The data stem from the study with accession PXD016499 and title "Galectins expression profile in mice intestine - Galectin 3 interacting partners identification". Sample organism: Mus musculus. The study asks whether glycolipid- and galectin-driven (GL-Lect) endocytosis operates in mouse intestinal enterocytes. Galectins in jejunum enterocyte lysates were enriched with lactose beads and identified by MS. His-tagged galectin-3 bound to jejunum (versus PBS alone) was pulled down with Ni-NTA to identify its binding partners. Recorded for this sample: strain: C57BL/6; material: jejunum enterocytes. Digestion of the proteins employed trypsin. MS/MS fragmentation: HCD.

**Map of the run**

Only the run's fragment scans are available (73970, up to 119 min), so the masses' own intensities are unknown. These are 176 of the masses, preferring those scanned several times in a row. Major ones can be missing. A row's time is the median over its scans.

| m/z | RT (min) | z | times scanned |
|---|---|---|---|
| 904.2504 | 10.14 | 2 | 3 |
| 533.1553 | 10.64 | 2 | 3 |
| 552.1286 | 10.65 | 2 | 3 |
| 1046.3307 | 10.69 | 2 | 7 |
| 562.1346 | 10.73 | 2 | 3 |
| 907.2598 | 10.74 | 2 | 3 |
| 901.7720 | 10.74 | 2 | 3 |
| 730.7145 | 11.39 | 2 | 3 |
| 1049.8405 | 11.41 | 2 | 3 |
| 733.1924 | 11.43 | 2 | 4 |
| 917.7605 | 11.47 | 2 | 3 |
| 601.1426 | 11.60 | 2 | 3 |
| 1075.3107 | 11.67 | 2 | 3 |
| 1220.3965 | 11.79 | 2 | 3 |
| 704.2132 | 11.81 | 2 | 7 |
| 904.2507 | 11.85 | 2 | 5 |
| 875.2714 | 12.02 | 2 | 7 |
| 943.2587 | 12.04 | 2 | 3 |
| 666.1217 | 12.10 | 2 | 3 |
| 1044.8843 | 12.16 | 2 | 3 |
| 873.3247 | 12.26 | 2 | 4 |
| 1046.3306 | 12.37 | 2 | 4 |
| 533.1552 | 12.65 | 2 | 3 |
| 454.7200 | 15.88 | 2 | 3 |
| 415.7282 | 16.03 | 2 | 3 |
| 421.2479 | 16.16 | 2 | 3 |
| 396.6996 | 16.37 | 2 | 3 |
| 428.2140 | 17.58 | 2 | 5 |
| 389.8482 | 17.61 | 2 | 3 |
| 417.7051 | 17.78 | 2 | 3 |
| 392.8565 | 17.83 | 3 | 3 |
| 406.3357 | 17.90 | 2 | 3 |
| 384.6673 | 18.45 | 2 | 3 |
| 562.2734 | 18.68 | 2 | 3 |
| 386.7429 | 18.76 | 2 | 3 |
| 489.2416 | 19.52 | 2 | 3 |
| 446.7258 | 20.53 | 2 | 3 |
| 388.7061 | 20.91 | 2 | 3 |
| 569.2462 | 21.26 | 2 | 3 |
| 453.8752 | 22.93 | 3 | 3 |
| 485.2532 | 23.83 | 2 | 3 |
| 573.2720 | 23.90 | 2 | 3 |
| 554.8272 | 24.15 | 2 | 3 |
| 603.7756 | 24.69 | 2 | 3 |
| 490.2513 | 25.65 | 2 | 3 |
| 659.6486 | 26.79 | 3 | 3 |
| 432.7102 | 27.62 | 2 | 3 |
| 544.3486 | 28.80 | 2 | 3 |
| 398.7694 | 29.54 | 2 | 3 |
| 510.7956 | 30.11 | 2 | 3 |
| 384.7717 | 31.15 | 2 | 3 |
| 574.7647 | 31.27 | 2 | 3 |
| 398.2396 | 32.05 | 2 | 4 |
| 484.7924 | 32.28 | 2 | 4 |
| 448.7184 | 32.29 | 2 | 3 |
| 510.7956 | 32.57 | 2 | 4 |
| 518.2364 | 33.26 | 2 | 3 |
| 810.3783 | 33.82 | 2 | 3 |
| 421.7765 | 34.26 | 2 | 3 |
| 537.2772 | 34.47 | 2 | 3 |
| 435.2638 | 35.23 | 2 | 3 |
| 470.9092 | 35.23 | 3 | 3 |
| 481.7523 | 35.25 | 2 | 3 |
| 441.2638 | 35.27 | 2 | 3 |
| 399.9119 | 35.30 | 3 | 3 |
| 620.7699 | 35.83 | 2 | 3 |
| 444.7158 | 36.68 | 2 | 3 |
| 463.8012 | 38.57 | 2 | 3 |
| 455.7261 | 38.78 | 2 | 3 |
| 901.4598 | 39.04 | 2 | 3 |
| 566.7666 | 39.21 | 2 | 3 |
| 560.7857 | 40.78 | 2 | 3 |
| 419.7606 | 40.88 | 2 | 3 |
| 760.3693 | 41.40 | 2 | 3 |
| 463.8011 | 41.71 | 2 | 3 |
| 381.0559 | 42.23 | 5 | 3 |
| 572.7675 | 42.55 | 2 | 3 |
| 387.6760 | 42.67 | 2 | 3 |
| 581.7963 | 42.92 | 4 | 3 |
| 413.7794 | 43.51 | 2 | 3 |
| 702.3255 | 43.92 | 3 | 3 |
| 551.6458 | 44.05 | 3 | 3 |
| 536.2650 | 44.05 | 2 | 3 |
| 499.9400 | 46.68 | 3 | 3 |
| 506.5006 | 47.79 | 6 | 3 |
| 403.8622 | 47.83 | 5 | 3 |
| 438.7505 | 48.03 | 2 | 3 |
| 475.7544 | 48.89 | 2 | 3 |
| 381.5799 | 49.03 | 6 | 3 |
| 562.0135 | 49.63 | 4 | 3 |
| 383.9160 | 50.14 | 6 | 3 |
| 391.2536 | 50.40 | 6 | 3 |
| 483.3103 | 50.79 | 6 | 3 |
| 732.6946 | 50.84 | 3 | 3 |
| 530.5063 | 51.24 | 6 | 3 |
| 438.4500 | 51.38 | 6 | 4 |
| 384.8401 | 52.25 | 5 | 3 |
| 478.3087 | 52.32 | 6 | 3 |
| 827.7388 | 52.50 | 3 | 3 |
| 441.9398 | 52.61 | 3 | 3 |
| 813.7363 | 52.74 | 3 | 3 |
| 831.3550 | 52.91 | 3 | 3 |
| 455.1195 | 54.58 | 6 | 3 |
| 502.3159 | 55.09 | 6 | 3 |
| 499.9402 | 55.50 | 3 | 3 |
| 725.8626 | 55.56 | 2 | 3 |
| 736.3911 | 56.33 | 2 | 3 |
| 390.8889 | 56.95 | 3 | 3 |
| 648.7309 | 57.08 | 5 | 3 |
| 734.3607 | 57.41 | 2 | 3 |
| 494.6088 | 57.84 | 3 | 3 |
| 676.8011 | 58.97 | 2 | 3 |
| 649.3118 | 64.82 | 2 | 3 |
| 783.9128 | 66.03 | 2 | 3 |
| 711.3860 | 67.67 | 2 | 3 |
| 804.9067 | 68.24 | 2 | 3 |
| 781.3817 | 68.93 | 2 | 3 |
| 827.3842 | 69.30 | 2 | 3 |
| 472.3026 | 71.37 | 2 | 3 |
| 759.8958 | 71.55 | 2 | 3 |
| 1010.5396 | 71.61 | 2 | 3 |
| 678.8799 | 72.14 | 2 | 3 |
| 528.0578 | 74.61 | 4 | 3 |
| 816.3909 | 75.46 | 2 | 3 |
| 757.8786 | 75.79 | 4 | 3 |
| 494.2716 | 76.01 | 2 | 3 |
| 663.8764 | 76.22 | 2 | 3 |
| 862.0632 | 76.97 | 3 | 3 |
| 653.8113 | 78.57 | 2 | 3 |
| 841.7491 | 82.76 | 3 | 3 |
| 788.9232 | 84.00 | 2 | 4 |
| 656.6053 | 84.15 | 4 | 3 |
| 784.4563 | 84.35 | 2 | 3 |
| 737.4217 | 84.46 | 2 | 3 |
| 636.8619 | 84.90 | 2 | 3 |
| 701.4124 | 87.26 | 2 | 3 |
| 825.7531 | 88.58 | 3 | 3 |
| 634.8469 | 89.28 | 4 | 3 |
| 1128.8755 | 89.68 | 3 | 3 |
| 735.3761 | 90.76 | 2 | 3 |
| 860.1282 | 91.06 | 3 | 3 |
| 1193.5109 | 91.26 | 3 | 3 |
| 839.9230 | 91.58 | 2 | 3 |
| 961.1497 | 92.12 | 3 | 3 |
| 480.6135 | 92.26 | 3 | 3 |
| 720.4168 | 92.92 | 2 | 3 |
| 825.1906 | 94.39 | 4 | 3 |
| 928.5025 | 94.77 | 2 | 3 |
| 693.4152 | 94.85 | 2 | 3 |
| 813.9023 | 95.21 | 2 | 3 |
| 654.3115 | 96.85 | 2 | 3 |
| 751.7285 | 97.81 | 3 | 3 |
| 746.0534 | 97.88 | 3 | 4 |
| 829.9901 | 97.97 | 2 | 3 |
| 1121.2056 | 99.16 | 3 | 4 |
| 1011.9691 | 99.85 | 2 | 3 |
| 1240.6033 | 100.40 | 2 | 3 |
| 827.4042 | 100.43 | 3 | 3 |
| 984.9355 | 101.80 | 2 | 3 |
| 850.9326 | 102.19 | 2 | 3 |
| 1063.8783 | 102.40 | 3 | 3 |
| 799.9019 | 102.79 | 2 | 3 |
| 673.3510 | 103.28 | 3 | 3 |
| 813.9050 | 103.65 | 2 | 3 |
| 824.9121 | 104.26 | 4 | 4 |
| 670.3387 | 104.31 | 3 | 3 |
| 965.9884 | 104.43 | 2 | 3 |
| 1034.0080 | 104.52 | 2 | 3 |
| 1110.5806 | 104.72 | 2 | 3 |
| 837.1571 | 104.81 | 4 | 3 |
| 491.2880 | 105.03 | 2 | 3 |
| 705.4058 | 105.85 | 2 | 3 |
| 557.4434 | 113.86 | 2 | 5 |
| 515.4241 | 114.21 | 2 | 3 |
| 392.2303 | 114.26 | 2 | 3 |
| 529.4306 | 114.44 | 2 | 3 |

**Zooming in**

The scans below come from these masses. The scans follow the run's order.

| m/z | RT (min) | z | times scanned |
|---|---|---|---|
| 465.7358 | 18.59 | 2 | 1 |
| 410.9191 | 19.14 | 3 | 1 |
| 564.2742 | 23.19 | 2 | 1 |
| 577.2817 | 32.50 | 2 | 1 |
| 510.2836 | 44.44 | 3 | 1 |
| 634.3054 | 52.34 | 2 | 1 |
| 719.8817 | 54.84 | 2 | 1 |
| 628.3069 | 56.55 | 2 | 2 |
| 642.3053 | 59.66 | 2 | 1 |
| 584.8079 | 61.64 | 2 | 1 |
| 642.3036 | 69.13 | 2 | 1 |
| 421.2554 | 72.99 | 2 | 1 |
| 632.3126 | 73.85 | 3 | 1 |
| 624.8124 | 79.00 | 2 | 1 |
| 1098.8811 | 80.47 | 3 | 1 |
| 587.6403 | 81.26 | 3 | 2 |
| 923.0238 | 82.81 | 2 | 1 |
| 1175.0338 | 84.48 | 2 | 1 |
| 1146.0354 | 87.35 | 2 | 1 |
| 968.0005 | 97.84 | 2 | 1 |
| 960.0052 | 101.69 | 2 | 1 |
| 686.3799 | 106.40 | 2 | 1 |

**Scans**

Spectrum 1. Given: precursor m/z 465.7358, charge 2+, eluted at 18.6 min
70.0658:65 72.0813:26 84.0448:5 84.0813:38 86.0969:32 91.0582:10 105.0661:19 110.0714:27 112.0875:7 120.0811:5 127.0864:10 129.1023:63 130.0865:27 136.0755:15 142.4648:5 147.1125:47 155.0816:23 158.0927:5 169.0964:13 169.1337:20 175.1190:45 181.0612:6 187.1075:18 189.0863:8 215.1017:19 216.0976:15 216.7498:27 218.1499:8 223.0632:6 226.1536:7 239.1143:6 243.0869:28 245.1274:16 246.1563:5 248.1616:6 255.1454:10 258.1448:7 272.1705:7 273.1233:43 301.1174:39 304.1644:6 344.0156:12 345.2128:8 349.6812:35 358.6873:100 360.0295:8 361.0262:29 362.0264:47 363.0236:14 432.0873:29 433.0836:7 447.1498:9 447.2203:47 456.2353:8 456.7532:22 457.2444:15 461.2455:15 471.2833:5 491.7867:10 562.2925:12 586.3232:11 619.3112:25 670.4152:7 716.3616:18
Ions assigned: {"y1+": 175.12, "y4+": 461.25, "y5+": 562.29, "y6+": 619.31, "y7+": 716.36, "y7++": 358.69, "b2+": 215.10, "y1-NH3+": 158.09, "y7-H2O++": 349.68, "a2+": 187.11, "Imm-P": 70.07, "Imm-V": 72.08, "Imm-Q-NH3": 84.04, "Imm-R-NH3": 112.09}
Proposed peptide: VDPGTSAQR, 99%

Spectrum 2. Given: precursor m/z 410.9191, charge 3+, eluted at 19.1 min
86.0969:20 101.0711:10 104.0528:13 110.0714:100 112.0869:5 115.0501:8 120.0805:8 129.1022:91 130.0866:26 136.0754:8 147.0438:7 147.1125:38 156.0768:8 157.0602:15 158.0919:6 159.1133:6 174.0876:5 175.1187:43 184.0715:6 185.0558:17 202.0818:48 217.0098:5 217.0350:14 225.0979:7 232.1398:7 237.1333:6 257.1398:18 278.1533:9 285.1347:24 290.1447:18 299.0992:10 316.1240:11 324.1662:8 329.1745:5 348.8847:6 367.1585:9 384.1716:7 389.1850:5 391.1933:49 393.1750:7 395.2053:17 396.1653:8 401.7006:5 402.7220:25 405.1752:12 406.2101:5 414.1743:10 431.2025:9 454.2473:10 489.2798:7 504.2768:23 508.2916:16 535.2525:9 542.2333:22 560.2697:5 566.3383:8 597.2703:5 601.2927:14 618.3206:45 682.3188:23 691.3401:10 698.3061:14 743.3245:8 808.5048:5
Ions assigned: {"y1+": 175.12, "y4+": 454.25, "y7+": 808.50, "y9+++": 348.88, "y10++": 566.34, "b3+": 324.17, "y1-NH3+": 158.09, "a2+": 159.11, "Imm-L/I": 86.10, "Imm-H": 110.07, "Imm-R-NH3": 112.09}
Proposed peptide: VSHVIIKAHAR, 95%

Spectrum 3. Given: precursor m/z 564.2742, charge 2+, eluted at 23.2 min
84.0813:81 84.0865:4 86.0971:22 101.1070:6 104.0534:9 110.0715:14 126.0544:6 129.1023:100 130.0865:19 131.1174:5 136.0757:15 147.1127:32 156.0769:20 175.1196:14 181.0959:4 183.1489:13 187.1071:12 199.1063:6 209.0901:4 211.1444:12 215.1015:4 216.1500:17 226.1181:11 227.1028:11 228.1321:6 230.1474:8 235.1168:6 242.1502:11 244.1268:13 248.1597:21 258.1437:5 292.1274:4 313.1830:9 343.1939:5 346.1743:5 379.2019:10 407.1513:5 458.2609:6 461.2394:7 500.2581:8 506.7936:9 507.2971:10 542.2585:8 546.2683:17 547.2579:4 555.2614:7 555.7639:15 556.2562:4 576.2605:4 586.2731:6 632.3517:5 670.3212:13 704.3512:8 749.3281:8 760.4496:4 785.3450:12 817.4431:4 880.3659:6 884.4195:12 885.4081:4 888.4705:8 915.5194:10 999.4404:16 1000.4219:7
Ions assigned: {"y1+": 147.11, "y2+": 248.16, "y3+": 379.20, "y4+": 542.26, "y6+": 670.32, "y7+": 785.35, "y8+": 884.42, "y9+": 999.44, "b2+": 244.13, "b3+": 343.19, "b6+": 586.27, "y1-H2O+": 129.10, "y1-NH3+": 130.09, "y2-H2O+": 230.15, "b2-H2O+": 226.12, "b2-NH3+": 227.10, "a1+": 101.11, "precursor-H2O++": 555.26, "precursor-NH3++": 555.76, "int. GAY": 292.13, "int. DGAY": 407.15, "Imm-K-NH3": 84.08, "Imm-M": 104.05, "Imm-Y": 136.08}
Proposed peptide: KDVDGAYMTK, 99%

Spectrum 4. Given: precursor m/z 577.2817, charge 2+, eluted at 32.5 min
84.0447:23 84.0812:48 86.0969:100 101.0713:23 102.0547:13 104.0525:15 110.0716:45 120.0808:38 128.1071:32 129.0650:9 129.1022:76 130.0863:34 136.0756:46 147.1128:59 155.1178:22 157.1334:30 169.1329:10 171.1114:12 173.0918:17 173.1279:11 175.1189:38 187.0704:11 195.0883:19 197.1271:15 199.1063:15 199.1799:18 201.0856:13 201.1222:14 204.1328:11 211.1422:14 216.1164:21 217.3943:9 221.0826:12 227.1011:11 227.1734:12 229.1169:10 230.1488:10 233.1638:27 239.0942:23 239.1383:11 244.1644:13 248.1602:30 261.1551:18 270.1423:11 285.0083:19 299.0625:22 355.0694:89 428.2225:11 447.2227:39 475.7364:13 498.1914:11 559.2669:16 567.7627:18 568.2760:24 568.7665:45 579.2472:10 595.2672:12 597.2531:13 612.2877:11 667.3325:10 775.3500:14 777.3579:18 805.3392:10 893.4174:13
Ions assigned: {"y1+": 147.11, "y2+": 248.16, "b1+": 155.12, "b2+": 270.14, "b6+": 612.29, "b7+": 775.35, "y1-H2O+": 129.10, "y1-NH3+": 130.09, "y2-H2O+": 230.15, "b6-NH3+": 595.27, "precursor-H2O++": 568.28, "precursor-NH3++": 568.77, "Imm-K-NH3": 84.08, "Imm-M": 104.05, "Imm-Y": 136.08}
Proposed peptide: (+26)-KDVDGAYMTK, 40%

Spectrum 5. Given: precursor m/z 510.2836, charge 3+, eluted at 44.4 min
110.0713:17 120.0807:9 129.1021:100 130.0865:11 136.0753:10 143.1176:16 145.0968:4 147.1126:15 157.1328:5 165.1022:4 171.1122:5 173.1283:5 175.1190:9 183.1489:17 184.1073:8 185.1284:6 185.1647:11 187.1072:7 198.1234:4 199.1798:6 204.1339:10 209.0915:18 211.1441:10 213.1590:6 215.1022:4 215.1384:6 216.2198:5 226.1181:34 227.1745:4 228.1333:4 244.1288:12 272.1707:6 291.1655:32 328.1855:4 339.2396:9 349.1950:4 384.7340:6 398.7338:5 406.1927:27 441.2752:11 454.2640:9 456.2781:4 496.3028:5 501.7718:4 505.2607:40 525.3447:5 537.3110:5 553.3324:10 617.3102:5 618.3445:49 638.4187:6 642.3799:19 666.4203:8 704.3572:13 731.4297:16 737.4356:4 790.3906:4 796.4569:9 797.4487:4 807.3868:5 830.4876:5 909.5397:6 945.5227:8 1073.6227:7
Ions assigned: {"y1+": 147.11, "y7+": 790.39, "b2+": 171.11, "b8+": 796.46, "b8++": 398.73, "b9+": 909.54, "y1-H2O+": 129.10, "y1-NH3+": 130.09, "b12-H2O++": 618.34, "a2+": 143.12}
Proposed peptide: GLNLNKVGIQTDEK, 90%
Probable co-eluting peptide: DKPLKDVIIVDSGK, 3+, precursor 509.63. Ions: y2+ 204.13, b2+ 244.13, y3+ 291.17, y4+ 406.19, b4+ 454.26, y5+ 505.26, y7+ 731.43, y8+ 830.49, y9+ 945.52

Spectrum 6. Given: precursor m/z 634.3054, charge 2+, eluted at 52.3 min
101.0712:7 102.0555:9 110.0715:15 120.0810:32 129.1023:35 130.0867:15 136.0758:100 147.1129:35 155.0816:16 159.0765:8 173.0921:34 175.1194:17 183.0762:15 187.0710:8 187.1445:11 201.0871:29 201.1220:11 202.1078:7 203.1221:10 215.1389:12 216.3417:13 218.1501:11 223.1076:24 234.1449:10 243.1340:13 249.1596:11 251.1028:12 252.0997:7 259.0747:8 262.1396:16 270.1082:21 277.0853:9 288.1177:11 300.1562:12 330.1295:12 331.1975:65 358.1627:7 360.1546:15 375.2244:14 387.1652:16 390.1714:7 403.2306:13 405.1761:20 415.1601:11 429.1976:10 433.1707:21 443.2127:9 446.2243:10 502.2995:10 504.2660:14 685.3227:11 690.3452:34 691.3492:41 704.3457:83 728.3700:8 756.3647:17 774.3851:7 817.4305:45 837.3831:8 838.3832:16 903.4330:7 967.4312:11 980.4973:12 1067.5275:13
Ions assigned: {"y1+": 147.11, "y2+": 262.14, "y3+": 375.22, "y4+": 504.27, "y6+": 704.35, "y7+": 817.43, "y8+": 980.50, "y9+": 1067.53, "b2+": 201.09, "b3+": 288.12, "y1-H2O+": 129.10, "y1-NH3+": 130.09, "b2-H2O+": 183.08, "b3-H2O+": 270.11, "b4-H2O+": 433.17, "a1+": 102.06, "a2+": 173.09, "int. AS": 159.08, "int. EL-CO": 215.14, "int. SY-CO": 223.11, "int. EL": 243.13, "int. SY": 251.10, "int. AEE": 330.13, "int. ELD": 358.16, "int. IAEE": 443.21, "Imm-Y": 136.08}
Proposed peptide: EASYIAEELDK, 99%
Probable co-eluting peptide: ADIEM(ox)PFDPSK, 2+, precursor 633.29. Ions: b2+ 187.07, y2+ 234.14, b3+ 300.16, y3+ 331.20, b4+ 429.20, y4+ 446.22, y6+ 690.35, y7+ 837.38

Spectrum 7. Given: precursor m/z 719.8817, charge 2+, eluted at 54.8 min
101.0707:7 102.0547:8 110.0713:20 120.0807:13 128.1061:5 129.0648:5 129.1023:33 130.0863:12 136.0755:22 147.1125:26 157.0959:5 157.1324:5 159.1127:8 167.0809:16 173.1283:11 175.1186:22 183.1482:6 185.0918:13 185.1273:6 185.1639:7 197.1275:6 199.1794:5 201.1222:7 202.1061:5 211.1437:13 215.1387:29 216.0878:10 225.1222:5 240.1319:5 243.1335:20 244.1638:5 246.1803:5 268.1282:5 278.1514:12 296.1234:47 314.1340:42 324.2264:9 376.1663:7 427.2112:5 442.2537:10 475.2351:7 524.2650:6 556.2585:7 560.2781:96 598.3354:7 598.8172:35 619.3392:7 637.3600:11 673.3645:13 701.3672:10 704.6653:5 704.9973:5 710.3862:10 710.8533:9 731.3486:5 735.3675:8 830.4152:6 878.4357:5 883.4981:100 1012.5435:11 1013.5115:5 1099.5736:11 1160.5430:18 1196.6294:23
Ions assigned: {"y1+": 175.12, "y6+": 560.28, "y7+": 673.36, "y9+": 883.50, "y9++": 442.25, "y10+": 1012.54, "y11+": 1099.57, "y12+": 1196.63, "y12++": 598.82, "b2+": 243.13, "b5+": 556.26, "b2-H2O+": 225.12, "a2+": 215.14, "int. PS-CO": 157.10, "int. PS-H2O": 167.08, "int. PL-CO": 183.15, "int. PS": 185.09, "int. PL": 211.14, "int. EPS-H2O": 296.12, "int. EPS": 314.13, "int. PLL": 324.23, "Imm-E": 102.05}
Proposed peptide: LEPSEPLLPGGSSR, 99%

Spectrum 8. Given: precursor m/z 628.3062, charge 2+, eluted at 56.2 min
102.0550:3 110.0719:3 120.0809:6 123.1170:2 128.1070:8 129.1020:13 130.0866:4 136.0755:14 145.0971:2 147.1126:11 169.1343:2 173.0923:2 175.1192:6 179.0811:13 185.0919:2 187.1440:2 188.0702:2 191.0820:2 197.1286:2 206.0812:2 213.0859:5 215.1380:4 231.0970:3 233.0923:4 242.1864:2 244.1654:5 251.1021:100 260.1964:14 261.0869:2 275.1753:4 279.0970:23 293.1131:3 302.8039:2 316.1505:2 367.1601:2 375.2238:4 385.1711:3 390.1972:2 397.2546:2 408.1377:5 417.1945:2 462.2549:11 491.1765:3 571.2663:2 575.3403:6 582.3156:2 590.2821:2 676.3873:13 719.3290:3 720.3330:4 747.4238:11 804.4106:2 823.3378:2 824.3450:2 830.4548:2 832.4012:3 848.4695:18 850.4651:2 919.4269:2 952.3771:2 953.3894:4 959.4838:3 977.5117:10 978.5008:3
Ions assigned: {"y1+": 147.11, "y2+": 260.20, "y3+": 375.22, "y4+": 462.25, "y5+": 575.34, "y6+": 676.39, "y7+": 747.42, "y8+": 848.47, "y9+": 977.51, "b2+": 279.10, "b3+": 408.14, "y1-H2O+": 129.10, "y1-NH3+": 130.09, "y2-H2O+": 242.19, "y8-H2O+": 830.45, "b2-H2O+": 261.09, "b4-H2O+": 491.18, "a2+": 251.10, "int. TA-CO": 145.10, "int. TA": 173.09, "int. TL-CO": 187.14, "int. TL-H2O": 197.13, "int. ET-H2O": 213.09, "int. TL": 215.14, "int. ET": 231.10, "int. YE": 293.11, "int. LSD": 316.15, "int. TLSD": 417.19, "Imm-E": 102.06, "Imm-Y": 136.08}
Proposed peptide: DYETATLSDIK, 99%

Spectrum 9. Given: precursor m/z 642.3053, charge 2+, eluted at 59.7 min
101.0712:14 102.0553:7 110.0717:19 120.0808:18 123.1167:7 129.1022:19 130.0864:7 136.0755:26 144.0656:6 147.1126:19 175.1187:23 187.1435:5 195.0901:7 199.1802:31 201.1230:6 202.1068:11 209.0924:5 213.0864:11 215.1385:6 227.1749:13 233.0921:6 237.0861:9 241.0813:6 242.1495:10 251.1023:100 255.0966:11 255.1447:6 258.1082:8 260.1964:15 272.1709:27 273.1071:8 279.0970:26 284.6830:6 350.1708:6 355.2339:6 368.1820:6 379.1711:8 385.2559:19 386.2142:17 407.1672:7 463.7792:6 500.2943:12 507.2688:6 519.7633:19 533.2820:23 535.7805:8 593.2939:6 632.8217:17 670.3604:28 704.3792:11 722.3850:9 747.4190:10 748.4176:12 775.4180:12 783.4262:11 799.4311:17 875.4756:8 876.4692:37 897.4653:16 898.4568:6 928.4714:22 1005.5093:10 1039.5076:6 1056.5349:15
Relative to scan 8, this peptide measures about 28.00 Da heavier. Recurring here: that scan's b2+, y1+ and y2+. Moved by the same mass: that scan's y6+ to 704.38, y7+ to 775.42, y8+ to 876.47, y9+ to 1005.51.
Ions assigned: {"y1+": 147.11, "y2+": 260.20, "y6+": 704.38, "y7+": 775.42, "y8+": 876.47, "y9+": 1005.51, "b2+": 279.10, "y1-H2O+": 129.10, "y1-NH3+": 130.09, "a2+": 251.10, "Imm-E": 102.06, "Imm-Y": 136.08}
Proposed peptide: DYETATLS(fo)DIK, 65%; DYETAT(fo)LSDIK, 20%
Same sequence; the site is what is uncertain.

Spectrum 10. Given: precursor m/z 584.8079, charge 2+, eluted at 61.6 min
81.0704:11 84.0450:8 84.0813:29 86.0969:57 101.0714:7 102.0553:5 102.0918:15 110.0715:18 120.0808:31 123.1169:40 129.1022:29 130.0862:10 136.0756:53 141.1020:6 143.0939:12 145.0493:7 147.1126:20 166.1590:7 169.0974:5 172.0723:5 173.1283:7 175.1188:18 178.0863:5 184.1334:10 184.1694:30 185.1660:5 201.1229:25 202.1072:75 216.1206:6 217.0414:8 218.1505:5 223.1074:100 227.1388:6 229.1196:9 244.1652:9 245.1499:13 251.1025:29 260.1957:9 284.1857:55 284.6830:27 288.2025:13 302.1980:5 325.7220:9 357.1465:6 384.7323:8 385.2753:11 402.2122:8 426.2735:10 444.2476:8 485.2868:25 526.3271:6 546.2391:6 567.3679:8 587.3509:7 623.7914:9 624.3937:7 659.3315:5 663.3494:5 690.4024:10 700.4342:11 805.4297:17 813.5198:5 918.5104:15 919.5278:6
Ions assigned: {"y1+": 147.11, "y2+": 260.20, "y6+": 690.40, "y7+": 805.43, "y8+": 918.51, "b2+": 251.10, "y1-H2O+": 129.10, "y1-NH3+": 130.09, "a2+": 223.11, "Imm-E-H2O": 84.05, "Imm-K-NH3": 84.08, "Imm-L/I": 86.10, "Imm-E": 102.06, "Imm-Y": 136.08}
Proposed peptide: SYLDTSLEIK, 99%

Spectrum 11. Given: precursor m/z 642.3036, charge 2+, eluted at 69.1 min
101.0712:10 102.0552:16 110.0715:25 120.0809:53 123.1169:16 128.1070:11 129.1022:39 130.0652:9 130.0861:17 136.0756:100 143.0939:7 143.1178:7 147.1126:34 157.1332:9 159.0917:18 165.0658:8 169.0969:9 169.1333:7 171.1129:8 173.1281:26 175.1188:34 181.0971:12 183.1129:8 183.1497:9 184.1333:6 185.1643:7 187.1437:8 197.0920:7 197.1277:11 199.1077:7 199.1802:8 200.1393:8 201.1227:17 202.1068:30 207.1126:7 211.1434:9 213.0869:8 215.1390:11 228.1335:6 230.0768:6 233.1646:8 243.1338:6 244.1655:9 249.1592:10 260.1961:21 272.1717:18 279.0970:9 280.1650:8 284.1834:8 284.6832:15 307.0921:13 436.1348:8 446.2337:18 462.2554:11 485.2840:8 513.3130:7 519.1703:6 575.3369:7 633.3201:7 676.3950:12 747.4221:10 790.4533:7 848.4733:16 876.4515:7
Compared with scan 8, this peptide measures about 27.99 Da heavier. Shared peaks include scan 8's y1+, y2+, y4+, y5+, y7+ and y8+. Shifted by that mass: scan 8's b2+ to 307.09, b3+ to 436.13.
Ions assigned: {"y1+": 147.11, "y2+": 260.20, "y4+": 462.26, "y5+": 575.34, "y7+": 747.42, "y8+": 848.47, "b2+": 307.09, "b3+": 436.13, "y1-H2O+": 129.10, "y1-NH3+": 130.09, "b4-H2O+": 519.17, "a2+": 279.10, "Imm-E": 102.06, "Imm-Y": 136.08}
Proposed peptide: (fo)-DYETATLSDIK, 85%

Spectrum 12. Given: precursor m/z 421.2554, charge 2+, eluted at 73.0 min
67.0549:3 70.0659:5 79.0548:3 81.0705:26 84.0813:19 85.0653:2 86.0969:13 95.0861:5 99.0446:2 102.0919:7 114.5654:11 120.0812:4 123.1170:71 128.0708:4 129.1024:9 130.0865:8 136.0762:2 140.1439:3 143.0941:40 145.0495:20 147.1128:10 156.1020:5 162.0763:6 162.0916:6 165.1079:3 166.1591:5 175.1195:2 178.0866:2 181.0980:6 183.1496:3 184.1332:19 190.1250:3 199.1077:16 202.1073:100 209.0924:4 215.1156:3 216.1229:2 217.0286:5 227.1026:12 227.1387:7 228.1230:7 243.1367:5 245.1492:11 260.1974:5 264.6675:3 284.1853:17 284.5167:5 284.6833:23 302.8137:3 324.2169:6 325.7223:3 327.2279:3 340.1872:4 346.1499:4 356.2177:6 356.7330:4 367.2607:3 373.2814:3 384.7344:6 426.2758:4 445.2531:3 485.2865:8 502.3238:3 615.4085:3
Ions assigned: {"y1+": 147.11, "y2+": 260.20, "y3+": 373.28, "y4+": 502.32, "y5+": 615.41, "b2+": 227.10, "b3+": 340.19, "y1-H2O+": 129.10, "y1-NH3+": 130.09, "b2-H2O+": 209.09, "a1+": 128.07, "a2+": 199.11, "Imm-K-NH3": 84.08, "Imm-L/I": 86.10}
Proposed peptide: (+26)-EALELLK, 30%; (+26)-EALELIK, 5%
Mass alone cannot separate the I and L versions.

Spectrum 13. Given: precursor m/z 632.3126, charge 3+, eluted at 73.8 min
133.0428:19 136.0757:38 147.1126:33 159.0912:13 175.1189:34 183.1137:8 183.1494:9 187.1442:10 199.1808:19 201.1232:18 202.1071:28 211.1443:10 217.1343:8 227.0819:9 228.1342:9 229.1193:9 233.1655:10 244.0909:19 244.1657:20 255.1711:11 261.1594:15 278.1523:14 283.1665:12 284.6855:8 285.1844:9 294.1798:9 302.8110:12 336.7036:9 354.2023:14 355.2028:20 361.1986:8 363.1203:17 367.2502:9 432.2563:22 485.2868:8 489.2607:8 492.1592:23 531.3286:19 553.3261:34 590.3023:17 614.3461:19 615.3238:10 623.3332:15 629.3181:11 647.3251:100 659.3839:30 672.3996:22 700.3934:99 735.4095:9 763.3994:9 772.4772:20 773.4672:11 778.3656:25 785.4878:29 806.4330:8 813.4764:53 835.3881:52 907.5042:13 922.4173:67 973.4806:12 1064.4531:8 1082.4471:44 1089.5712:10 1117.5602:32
Ions assigned: {"y1+": 175.12, "y2+": 361.20, "y3+": 489.26, "y4+": 590.30, "y5+": 647.33, "y6+": 778.37, "y7+": 835.39, "y8+": 922.42, "y9+": 1082.45, "b4+": 553.33, "b5+": 700.39, "b6+": 813.48, "b9+": 1117.56, "y5-H2O+": 629.32, "a5+": 672.40, "a9+": 1089.57, "int. PL-CO": 183.15, "int. PL": 211.14, "int. FI-CO": 233.17, "int. FI": 261.16, "Imm-C(cam)": 133.04, "Imm-W": 159.09}
Proposed peptide: RPLWFIC(cam)SGMGTQWR, 99%

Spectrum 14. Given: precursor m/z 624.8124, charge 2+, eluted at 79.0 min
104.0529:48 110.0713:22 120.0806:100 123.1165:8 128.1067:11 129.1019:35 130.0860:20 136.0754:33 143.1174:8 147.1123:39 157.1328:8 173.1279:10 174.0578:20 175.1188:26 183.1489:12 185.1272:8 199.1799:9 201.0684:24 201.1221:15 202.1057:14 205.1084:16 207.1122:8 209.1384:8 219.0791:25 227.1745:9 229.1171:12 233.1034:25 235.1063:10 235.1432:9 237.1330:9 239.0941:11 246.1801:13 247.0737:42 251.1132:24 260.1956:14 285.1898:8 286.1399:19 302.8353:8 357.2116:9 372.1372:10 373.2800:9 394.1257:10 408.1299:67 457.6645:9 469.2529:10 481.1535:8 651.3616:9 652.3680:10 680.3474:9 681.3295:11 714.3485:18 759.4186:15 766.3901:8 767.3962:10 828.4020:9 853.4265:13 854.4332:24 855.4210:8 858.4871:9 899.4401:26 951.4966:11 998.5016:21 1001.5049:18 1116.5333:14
Ions assigned: {"y1+": 175.12, "y3+": 469.25, "y5+": 681.33, "y6+": 828.40, "y7+": 899.44, "y8+": 998.50, "b2+": 251.11, "b2-H2O+": 233.10, "Imm-H": 110.07, "Imm-F": 120.08}
Proposed peptide: (ac)-AHVAFPDFFR, 65%

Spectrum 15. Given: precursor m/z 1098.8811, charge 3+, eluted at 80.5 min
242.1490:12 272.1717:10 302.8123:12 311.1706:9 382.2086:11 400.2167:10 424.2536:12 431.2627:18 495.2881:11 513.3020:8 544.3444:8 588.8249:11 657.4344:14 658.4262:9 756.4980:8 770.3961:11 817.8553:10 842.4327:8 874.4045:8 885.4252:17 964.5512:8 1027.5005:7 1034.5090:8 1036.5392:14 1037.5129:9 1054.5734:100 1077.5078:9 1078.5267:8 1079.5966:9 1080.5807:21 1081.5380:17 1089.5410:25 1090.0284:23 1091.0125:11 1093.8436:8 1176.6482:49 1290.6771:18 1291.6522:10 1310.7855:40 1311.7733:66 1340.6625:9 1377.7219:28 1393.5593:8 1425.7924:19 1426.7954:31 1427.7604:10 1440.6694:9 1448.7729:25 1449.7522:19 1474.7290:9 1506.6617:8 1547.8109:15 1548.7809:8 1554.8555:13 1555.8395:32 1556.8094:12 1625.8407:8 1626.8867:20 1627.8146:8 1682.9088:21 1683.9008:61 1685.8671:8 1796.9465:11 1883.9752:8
Ions assigned: {"y8+": 964.55, "y9+": 1079.60, "y10+": 1176.65, "y10++": 588.82, "y11+": 1290.68, "y12+": 1377.72, "y13+": 1448.77, "y14+": 1547.81, "b13+": 1393.56, "b14+": 1506.66, "b16++": 817.86, "b17++": 874.40}
Proposed peptide: KM(ox)VNSVEGC(cam)ADDALAGLVASNPDLQLLQGHR, 90%

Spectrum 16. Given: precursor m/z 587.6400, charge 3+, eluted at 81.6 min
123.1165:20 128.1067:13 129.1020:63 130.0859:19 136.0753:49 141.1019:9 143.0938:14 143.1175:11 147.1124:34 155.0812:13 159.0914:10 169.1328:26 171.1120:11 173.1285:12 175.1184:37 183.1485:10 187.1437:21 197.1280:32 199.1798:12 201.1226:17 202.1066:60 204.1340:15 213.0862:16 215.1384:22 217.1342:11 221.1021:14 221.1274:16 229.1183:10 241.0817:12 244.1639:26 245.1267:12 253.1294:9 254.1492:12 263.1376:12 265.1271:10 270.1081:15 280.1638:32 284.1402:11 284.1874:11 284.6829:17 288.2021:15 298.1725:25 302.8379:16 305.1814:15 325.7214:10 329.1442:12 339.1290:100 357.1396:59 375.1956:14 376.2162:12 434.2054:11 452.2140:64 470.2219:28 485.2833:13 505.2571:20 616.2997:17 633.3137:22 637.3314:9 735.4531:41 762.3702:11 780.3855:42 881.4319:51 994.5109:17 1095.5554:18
Ions assigned: {"y1+": 147.11, "y2+": 204.13, "y3+": 305.18, "y4+": 376.22, "y5+": 505.26, "y6+": 633.31, "y7+": 780.39, "y8+": 881.43, "y9+": 994.51, "y10+": 1095.56, "b2+": 213.09, "b3+": 270.11, "b4+": 357.14, "b5+": 470.22, "y1-H2O+": 129.10, "y1-NH3+": 130.09, "y6-NH3+": 616.30, "y7-H2O+": 762.37, "y12-H2O++": 637.33, "b4-H2O+": 339.13, "b5-H2O+": 452.21, "a4+": 329.14, "int. PV-CO": 169.13, "int. SI-CO": 173.13, "int. TL-CO": 187.14, "int. PV": 197.13, "int. SI": 201.12, "int. TL": 215.14, "int. SIP-H2O": 280.16, "int. SIP": 298.17}
Proposed peptide: (+26)-EGGSIPVTLTFQEATGK, 90%

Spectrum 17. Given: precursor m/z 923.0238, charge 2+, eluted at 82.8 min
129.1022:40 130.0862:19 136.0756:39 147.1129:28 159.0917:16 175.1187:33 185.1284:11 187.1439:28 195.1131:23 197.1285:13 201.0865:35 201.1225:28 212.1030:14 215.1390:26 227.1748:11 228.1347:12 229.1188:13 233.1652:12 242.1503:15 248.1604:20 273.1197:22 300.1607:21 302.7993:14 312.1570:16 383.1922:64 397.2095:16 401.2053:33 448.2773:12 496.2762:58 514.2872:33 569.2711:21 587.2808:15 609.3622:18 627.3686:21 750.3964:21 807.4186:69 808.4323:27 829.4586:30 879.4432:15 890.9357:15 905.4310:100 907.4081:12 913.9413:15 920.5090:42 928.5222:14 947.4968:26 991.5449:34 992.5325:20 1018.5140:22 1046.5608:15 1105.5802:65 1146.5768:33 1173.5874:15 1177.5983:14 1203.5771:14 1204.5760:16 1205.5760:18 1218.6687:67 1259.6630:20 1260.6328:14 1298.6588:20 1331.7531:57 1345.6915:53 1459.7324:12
Ions assigned: {"y1+": 147.11, "y2+": 248.16, "y4+": 448.28, "y7+": 750.40, "y8+": 807.42, "y9+": 920.51, "y10+": 991.54, "y10++": 496.28, "y11+": 1105.58, "y12+": 1218.67, "y13+": 1331.75, "b2+": 201.09, "b3+": 300.16, "b4+": 401.21, "b5+": 514.29, "b6+": 627.37, "y1-H2O+": 129.10, "y1-NH3+": 130.09, "b4-H2O+": 383.19, "b6-H2O+": 609.36, "int. AL": 185.13, "int. TI-CO": 187.14, "int. TI-H2O": 197.13, "int. VT": 201.12, "int. TI": 215.14, "int. II": 227.17, "int. IN": 228.13, "int. EV": 229.12, "int. ALG": 242.15}
Proposed peptide: AEVTIIINALGSNTSLTK, 99%

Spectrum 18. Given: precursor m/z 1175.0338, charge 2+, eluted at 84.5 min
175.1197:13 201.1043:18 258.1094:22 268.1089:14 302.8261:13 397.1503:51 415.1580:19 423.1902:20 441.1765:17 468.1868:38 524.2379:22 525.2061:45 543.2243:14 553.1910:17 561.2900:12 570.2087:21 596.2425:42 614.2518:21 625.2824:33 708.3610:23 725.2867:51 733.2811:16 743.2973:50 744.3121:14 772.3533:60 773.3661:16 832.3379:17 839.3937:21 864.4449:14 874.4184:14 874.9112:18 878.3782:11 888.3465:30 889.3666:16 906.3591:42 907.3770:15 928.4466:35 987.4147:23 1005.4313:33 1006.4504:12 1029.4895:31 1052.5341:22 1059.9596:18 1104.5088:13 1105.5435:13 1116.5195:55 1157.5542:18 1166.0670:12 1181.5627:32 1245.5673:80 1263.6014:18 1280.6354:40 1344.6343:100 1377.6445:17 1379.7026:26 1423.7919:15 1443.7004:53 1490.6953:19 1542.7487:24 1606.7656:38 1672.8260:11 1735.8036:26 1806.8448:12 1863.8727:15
Ions assigned: {"y3+": 423.19, "y4+": 524.24, "y5+": 625.28, "y6+": 772.35, "y8+": 928.45, "y9+": 1029.49, "y10+": 1116.52, "y11+": 1245.57, "y12+": 1344.63, "y13+": 1443.70, "y14+": 1606.77, "y15+": 1735.80, "y16+": 1806.84, "y17+": 1863.87, "b3+": 415.16, "b5+": 543.22, "b6+": 614.25, "b7+": 743.30, "b8+": 906.36, "b9+": 1005.43, "b10+": 1104.51, "y5-CH4SO+": 561.29, "y8-CH4SO+": 864.44, "y11-CH4SO+": 1181.56, "y12-CH4SO+": 1280.64, "y13-CH4SO+": 1379.70, "b2-H2O+": 268.11, "b3-H2O+": 397.15, "b4-H2O+": 468.19, "b5-H2O+": 525.21, "b6-H2O+": 596.24, "b7-H2O+": 725.29, "b8-H2O+": 888.35, "b9-H2O+": 987.41, "a1+": 201.10, "int. GEA": 258.11}
Proposed peptide: (ac)-WGEAGAEYVVESTGVFTTM(ox)EK, 65%

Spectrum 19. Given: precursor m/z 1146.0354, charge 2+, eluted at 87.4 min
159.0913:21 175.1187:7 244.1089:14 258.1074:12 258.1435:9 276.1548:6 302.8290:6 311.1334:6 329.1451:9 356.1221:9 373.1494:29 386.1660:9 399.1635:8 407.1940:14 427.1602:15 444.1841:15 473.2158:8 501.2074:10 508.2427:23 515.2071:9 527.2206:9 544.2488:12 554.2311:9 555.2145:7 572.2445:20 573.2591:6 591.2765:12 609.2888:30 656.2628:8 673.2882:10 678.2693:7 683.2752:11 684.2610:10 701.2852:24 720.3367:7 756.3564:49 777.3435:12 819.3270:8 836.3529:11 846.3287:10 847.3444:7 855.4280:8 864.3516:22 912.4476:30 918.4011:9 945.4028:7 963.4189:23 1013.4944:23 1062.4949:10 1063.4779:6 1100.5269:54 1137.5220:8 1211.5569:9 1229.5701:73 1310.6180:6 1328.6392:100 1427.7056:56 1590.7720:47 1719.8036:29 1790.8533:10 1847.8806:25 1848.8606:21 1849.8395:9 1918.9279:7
Ions assigned: {"y2+": 276.15, "y3+": 407.19, "y4+": 508.24, "y5+": 609.29, "y6+": 756.36, "y7+": 855.43, "y8+": 912.45, "y9+": 1013.49, "y10+": 1100.53, "y11+": 1229.57, "y12+": 1328.64, "y13+": 1427.71, "y14+": 1590.77, "y15+": 1719.80, "y16+": 1790.85, "y17+": 1847.88, "y18+": 1918.93, "b2+": 244.11, "b3+": 373.15, "b4+": 444.18, "b5+": 501.21, "b6+": 572.24, "b7+": 701.29, "b8+": 864.35, "b9+": 963.42, "b10+": 1062.49, "y2-H2O+": 258.14, "y5-H2O+": 591.28, "y11-H2O+": 1211.56, "y12-H2O+": 1310.62, "b6-H2O+": 554.23, "b7-H2O+": 683.28, "b9-H2O+": 945.40, "a5+": 473.22, "a6+": 544.25, "a7+": 673.29, "a8+": 836.35, "precursor-NH3++": 1137.52, "int. GEA": 258.11, "int. EAGA": 329.15, "Imm-W": 159.09}
Proposed peptide: WGEAGAEYVVESTGVFTTMEK, 99%

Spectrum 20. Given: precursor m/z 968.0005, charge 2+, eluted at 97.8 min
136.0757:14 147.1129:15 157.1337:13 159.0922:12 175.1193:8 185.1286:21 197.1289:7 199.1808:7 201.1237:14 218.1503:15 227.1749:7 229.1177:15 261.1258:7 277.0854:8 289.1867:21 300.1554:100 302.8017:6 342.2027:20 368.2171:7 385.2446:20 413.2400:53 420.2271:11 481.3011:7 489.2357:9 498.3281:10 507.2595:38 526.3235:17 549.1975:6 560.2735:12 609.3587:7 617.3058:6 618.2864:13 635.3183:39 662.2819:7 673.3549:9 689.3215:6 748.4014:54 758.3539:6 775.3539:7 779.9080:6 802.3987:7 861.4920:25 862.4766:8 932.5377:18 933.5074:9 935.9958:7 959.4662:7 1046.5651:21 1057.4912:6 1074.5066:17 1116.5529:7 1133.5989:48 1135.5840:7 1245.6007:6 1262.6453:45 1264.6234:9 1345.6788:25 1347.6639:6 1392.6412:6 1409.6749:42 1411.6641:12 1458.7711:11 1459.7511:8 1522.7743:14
Ions assigned: {"y1+": 147.11, "y2+": 218.15, "y3+": 289.19, "y4+": 420.23, "y5+": 507.26, "y6+": 635.32, "y7+": 748.40, "y8+": 861.49, "y10+": 1046.57, "y11+": 1133.60, "y12+": 1262.65, "y13+": 1409.67, "b2+": 185.13, "b3+": 300.16, "b4+": 413.24, "b5+": 526.32, "b6+": 673.35, "b7+": 802.40, "b10+": 1074.51, "y2-NH3+": 201.12, "y6-H2O+": 617.31, "y6-NH3+": 618.29, "y13-CH4SO+": 1345.68, "y13-NH3+": 1392.64, "y14-CH4SO+": 1458.77, "b6-CH4SO+": 609.36, "b10-NH3+": 1057.49, "a2+": 157.13, "a4+": 385.24, "a5+": 498.33, "precursor-CH4SO++": 936.00, "int. LL-CO": 199.18, "int. LL": 227.17, "int. LD": 229.12, "int. LM(ox)": 261.13, "int. M(ox)E": 277.09, "int. LDL": 342.20, "int. DLLM(ox)": 489.24}
Proposed peptide: ALDLLM(ox)ESNAIIQSMAAK, 99%

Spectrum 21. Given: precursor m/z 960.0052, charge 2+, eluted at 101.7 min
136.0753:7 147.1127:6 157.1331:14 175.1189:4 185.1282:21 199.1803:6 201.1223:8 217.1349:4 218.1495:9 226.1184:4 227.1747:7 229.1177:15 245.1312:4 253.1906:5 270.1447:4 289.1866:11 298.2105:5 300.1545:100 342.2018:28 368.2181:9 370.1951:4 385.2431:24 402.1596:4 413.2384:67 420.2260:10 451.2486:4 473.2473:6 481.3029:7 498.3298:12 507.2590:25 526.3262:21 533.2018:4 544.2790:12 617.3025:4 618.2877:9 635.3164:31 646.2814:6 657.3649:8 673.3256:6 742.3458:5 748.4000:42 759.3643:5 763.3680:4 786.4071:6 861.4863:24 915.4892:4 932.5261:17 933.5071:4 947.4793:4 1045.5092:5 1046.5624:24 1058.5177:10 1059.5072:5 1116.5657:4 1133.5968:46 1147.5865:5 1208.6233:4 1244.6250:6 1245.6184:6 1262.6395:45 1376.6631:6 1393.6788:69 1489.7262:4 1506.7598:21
Compared with scan 20, this peptide measures about 15.99 Da lighter. The peaks in common include that scan's y4+, y5+, y6+, y7+, y8+, y10+, y11+ and y12+. Shifted by that mass: that scan's b6+ to 657.36, b7+ to 786.41, b10+ to 1058.52, y13+ to 1393.68.
Ions assigned: {"y1+": 147.11, "y2+": 218.15, "y3+": 289.19, "y4+": 420.23, "y5+": 507.26, "y6+": 635.32, "y7+": 748.40, "y8+": 861.49, "y9+": 932.53, "y10+": 1046.56, "y11+": 1133.60, "y12+": 1262.64, "y13+": 1393.68, "y14+": 1506.76, "b2+": 185.13, "b3+": 300.15, "b4+": 413.24, "b5+": 526.33, "b6+": 657.36, "b7+": 786.41, "b10+": 1058.52, "y2-NH3+": 201.12, "y6-H2O+": 617.30, "y6-NH3+": 618.29, "y9-NH3+": 915.49, "y11-NH3+": 1116.57, "y12-H2O+": 1244.63, "y12-NH3+": 1245.62, "y13-NH3+": 1376.66, "y14-NH3+": 1489.73, "a2+": 157.13, "a4+": 385.24, "a5+": 498.33, "int. LL-CO": 199.18, "int. LM-CO": 217.13, "int. LL": 227.17, "int. LD": 229.12, "int. LM": 245.13, "int. AII": 298.21, "int. LDL": 342.20, "int. ESNA": 402.16}
Proposed peptide: ALDLLMESNAIIQSMAAK, 99%

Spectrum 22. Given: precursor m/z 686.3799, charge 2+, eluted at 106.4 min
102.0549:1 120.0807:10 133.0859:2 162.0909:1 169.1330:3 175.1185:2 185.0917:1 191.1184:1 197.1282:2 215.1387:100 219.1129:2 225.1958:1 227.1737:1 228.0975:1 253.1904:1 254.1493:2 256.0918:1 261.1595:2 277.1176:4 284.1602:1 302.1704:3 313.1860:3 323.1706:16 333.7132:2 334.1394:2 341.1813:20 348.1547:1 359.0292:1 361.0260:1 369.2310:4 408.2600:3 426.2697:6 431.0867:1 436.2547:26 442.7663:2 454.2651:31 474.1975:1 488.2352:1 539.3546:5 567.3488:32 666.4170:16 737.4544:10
Ions assigned: {"y2+": 215.14, "y3+": 302.17, "y5+": 488.24, "b2+": 197.13, "b3+": 254.15, "b4+": 341.18, "b5+": 454.27, "b6+": 567.35, "b7+": 666.42, "b8+": 737.45, "y3-H2O+": 284.16, "b4-H2O+": 323.17, "b5-H2O+": 436.25, "a2+": 169.13, "a4+": 313.19, "a5+": 426.27, "a6+": 539.35, "int. SP": 185.09, "int. AF-CO": 191.12, "int. AF": 219.11, "int. LI": 227.17, "int. FE": 277.12, "int. FEG": 334.14, "int. AFE": 348.15, "Imm-E": 102.05, "Imm-F": 120.08}
Proposed peptide: (+26)-LGGSLIVAFEGSPV, 90%

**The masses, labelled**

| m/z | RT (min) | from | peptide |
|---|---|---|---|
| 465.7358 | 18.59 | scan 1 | VDPGTSAQR |
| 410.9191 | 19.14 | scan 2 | VSHVIIKAHAR |
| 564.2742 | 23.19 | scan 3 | KDVDGAYMTK |
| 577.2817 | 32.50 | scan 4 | (+26)-KDVDGAYMTK (only a guess) |
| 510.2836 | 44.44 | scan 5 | GLNLNKVGIQTDEK |
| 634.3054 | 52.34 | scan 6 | EASYIAEELDK |
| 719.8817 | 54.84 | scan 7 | LEPSEPLLPGGSSR |
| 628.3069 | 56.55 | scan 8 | DYETATLSDIK |
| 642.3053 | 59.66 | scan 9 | DYETATLS(fo)DIK (site uncertain) |
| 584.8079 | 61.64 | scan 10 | SYLDTSLEIK |
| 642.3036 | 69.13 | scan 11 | (fo)-DYETATLSDIK |
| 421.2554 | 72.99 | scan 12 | (+26)-EALELLK (only a guess) |
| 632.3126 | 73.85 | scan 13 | RPLWFIC(cam)SGMGTQWR |
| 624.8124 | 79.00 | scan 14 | (ac)-AHVAFPDFFR (uncertain) |
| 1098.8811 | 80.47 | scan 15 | KM(ox)VNSVEGC(cam)ADDALAGLVASNPDLQLLQGHR |
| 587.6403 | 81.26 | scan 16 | (+26)-EGGSIPVTLTFQEATGK |
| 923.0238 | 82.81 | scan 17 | AEVTIIINALGSNTSLTK |
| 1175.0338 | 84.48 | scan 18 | (ac)-WGEAGAEYVVESTGVFTTM(ox)EK (uncertain) |
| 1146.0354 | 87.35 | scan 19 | WGEAGAEYVVESTGVFTTMEK |
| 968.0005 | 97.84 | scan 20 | ALDLLM(ox)ESNAIIQSMAAK |
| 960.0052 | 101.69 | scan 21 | ALDLLMESNAIIQSMAAK |
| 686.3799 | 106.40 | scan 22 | (+26)-LGGSLIVAFEGSPV |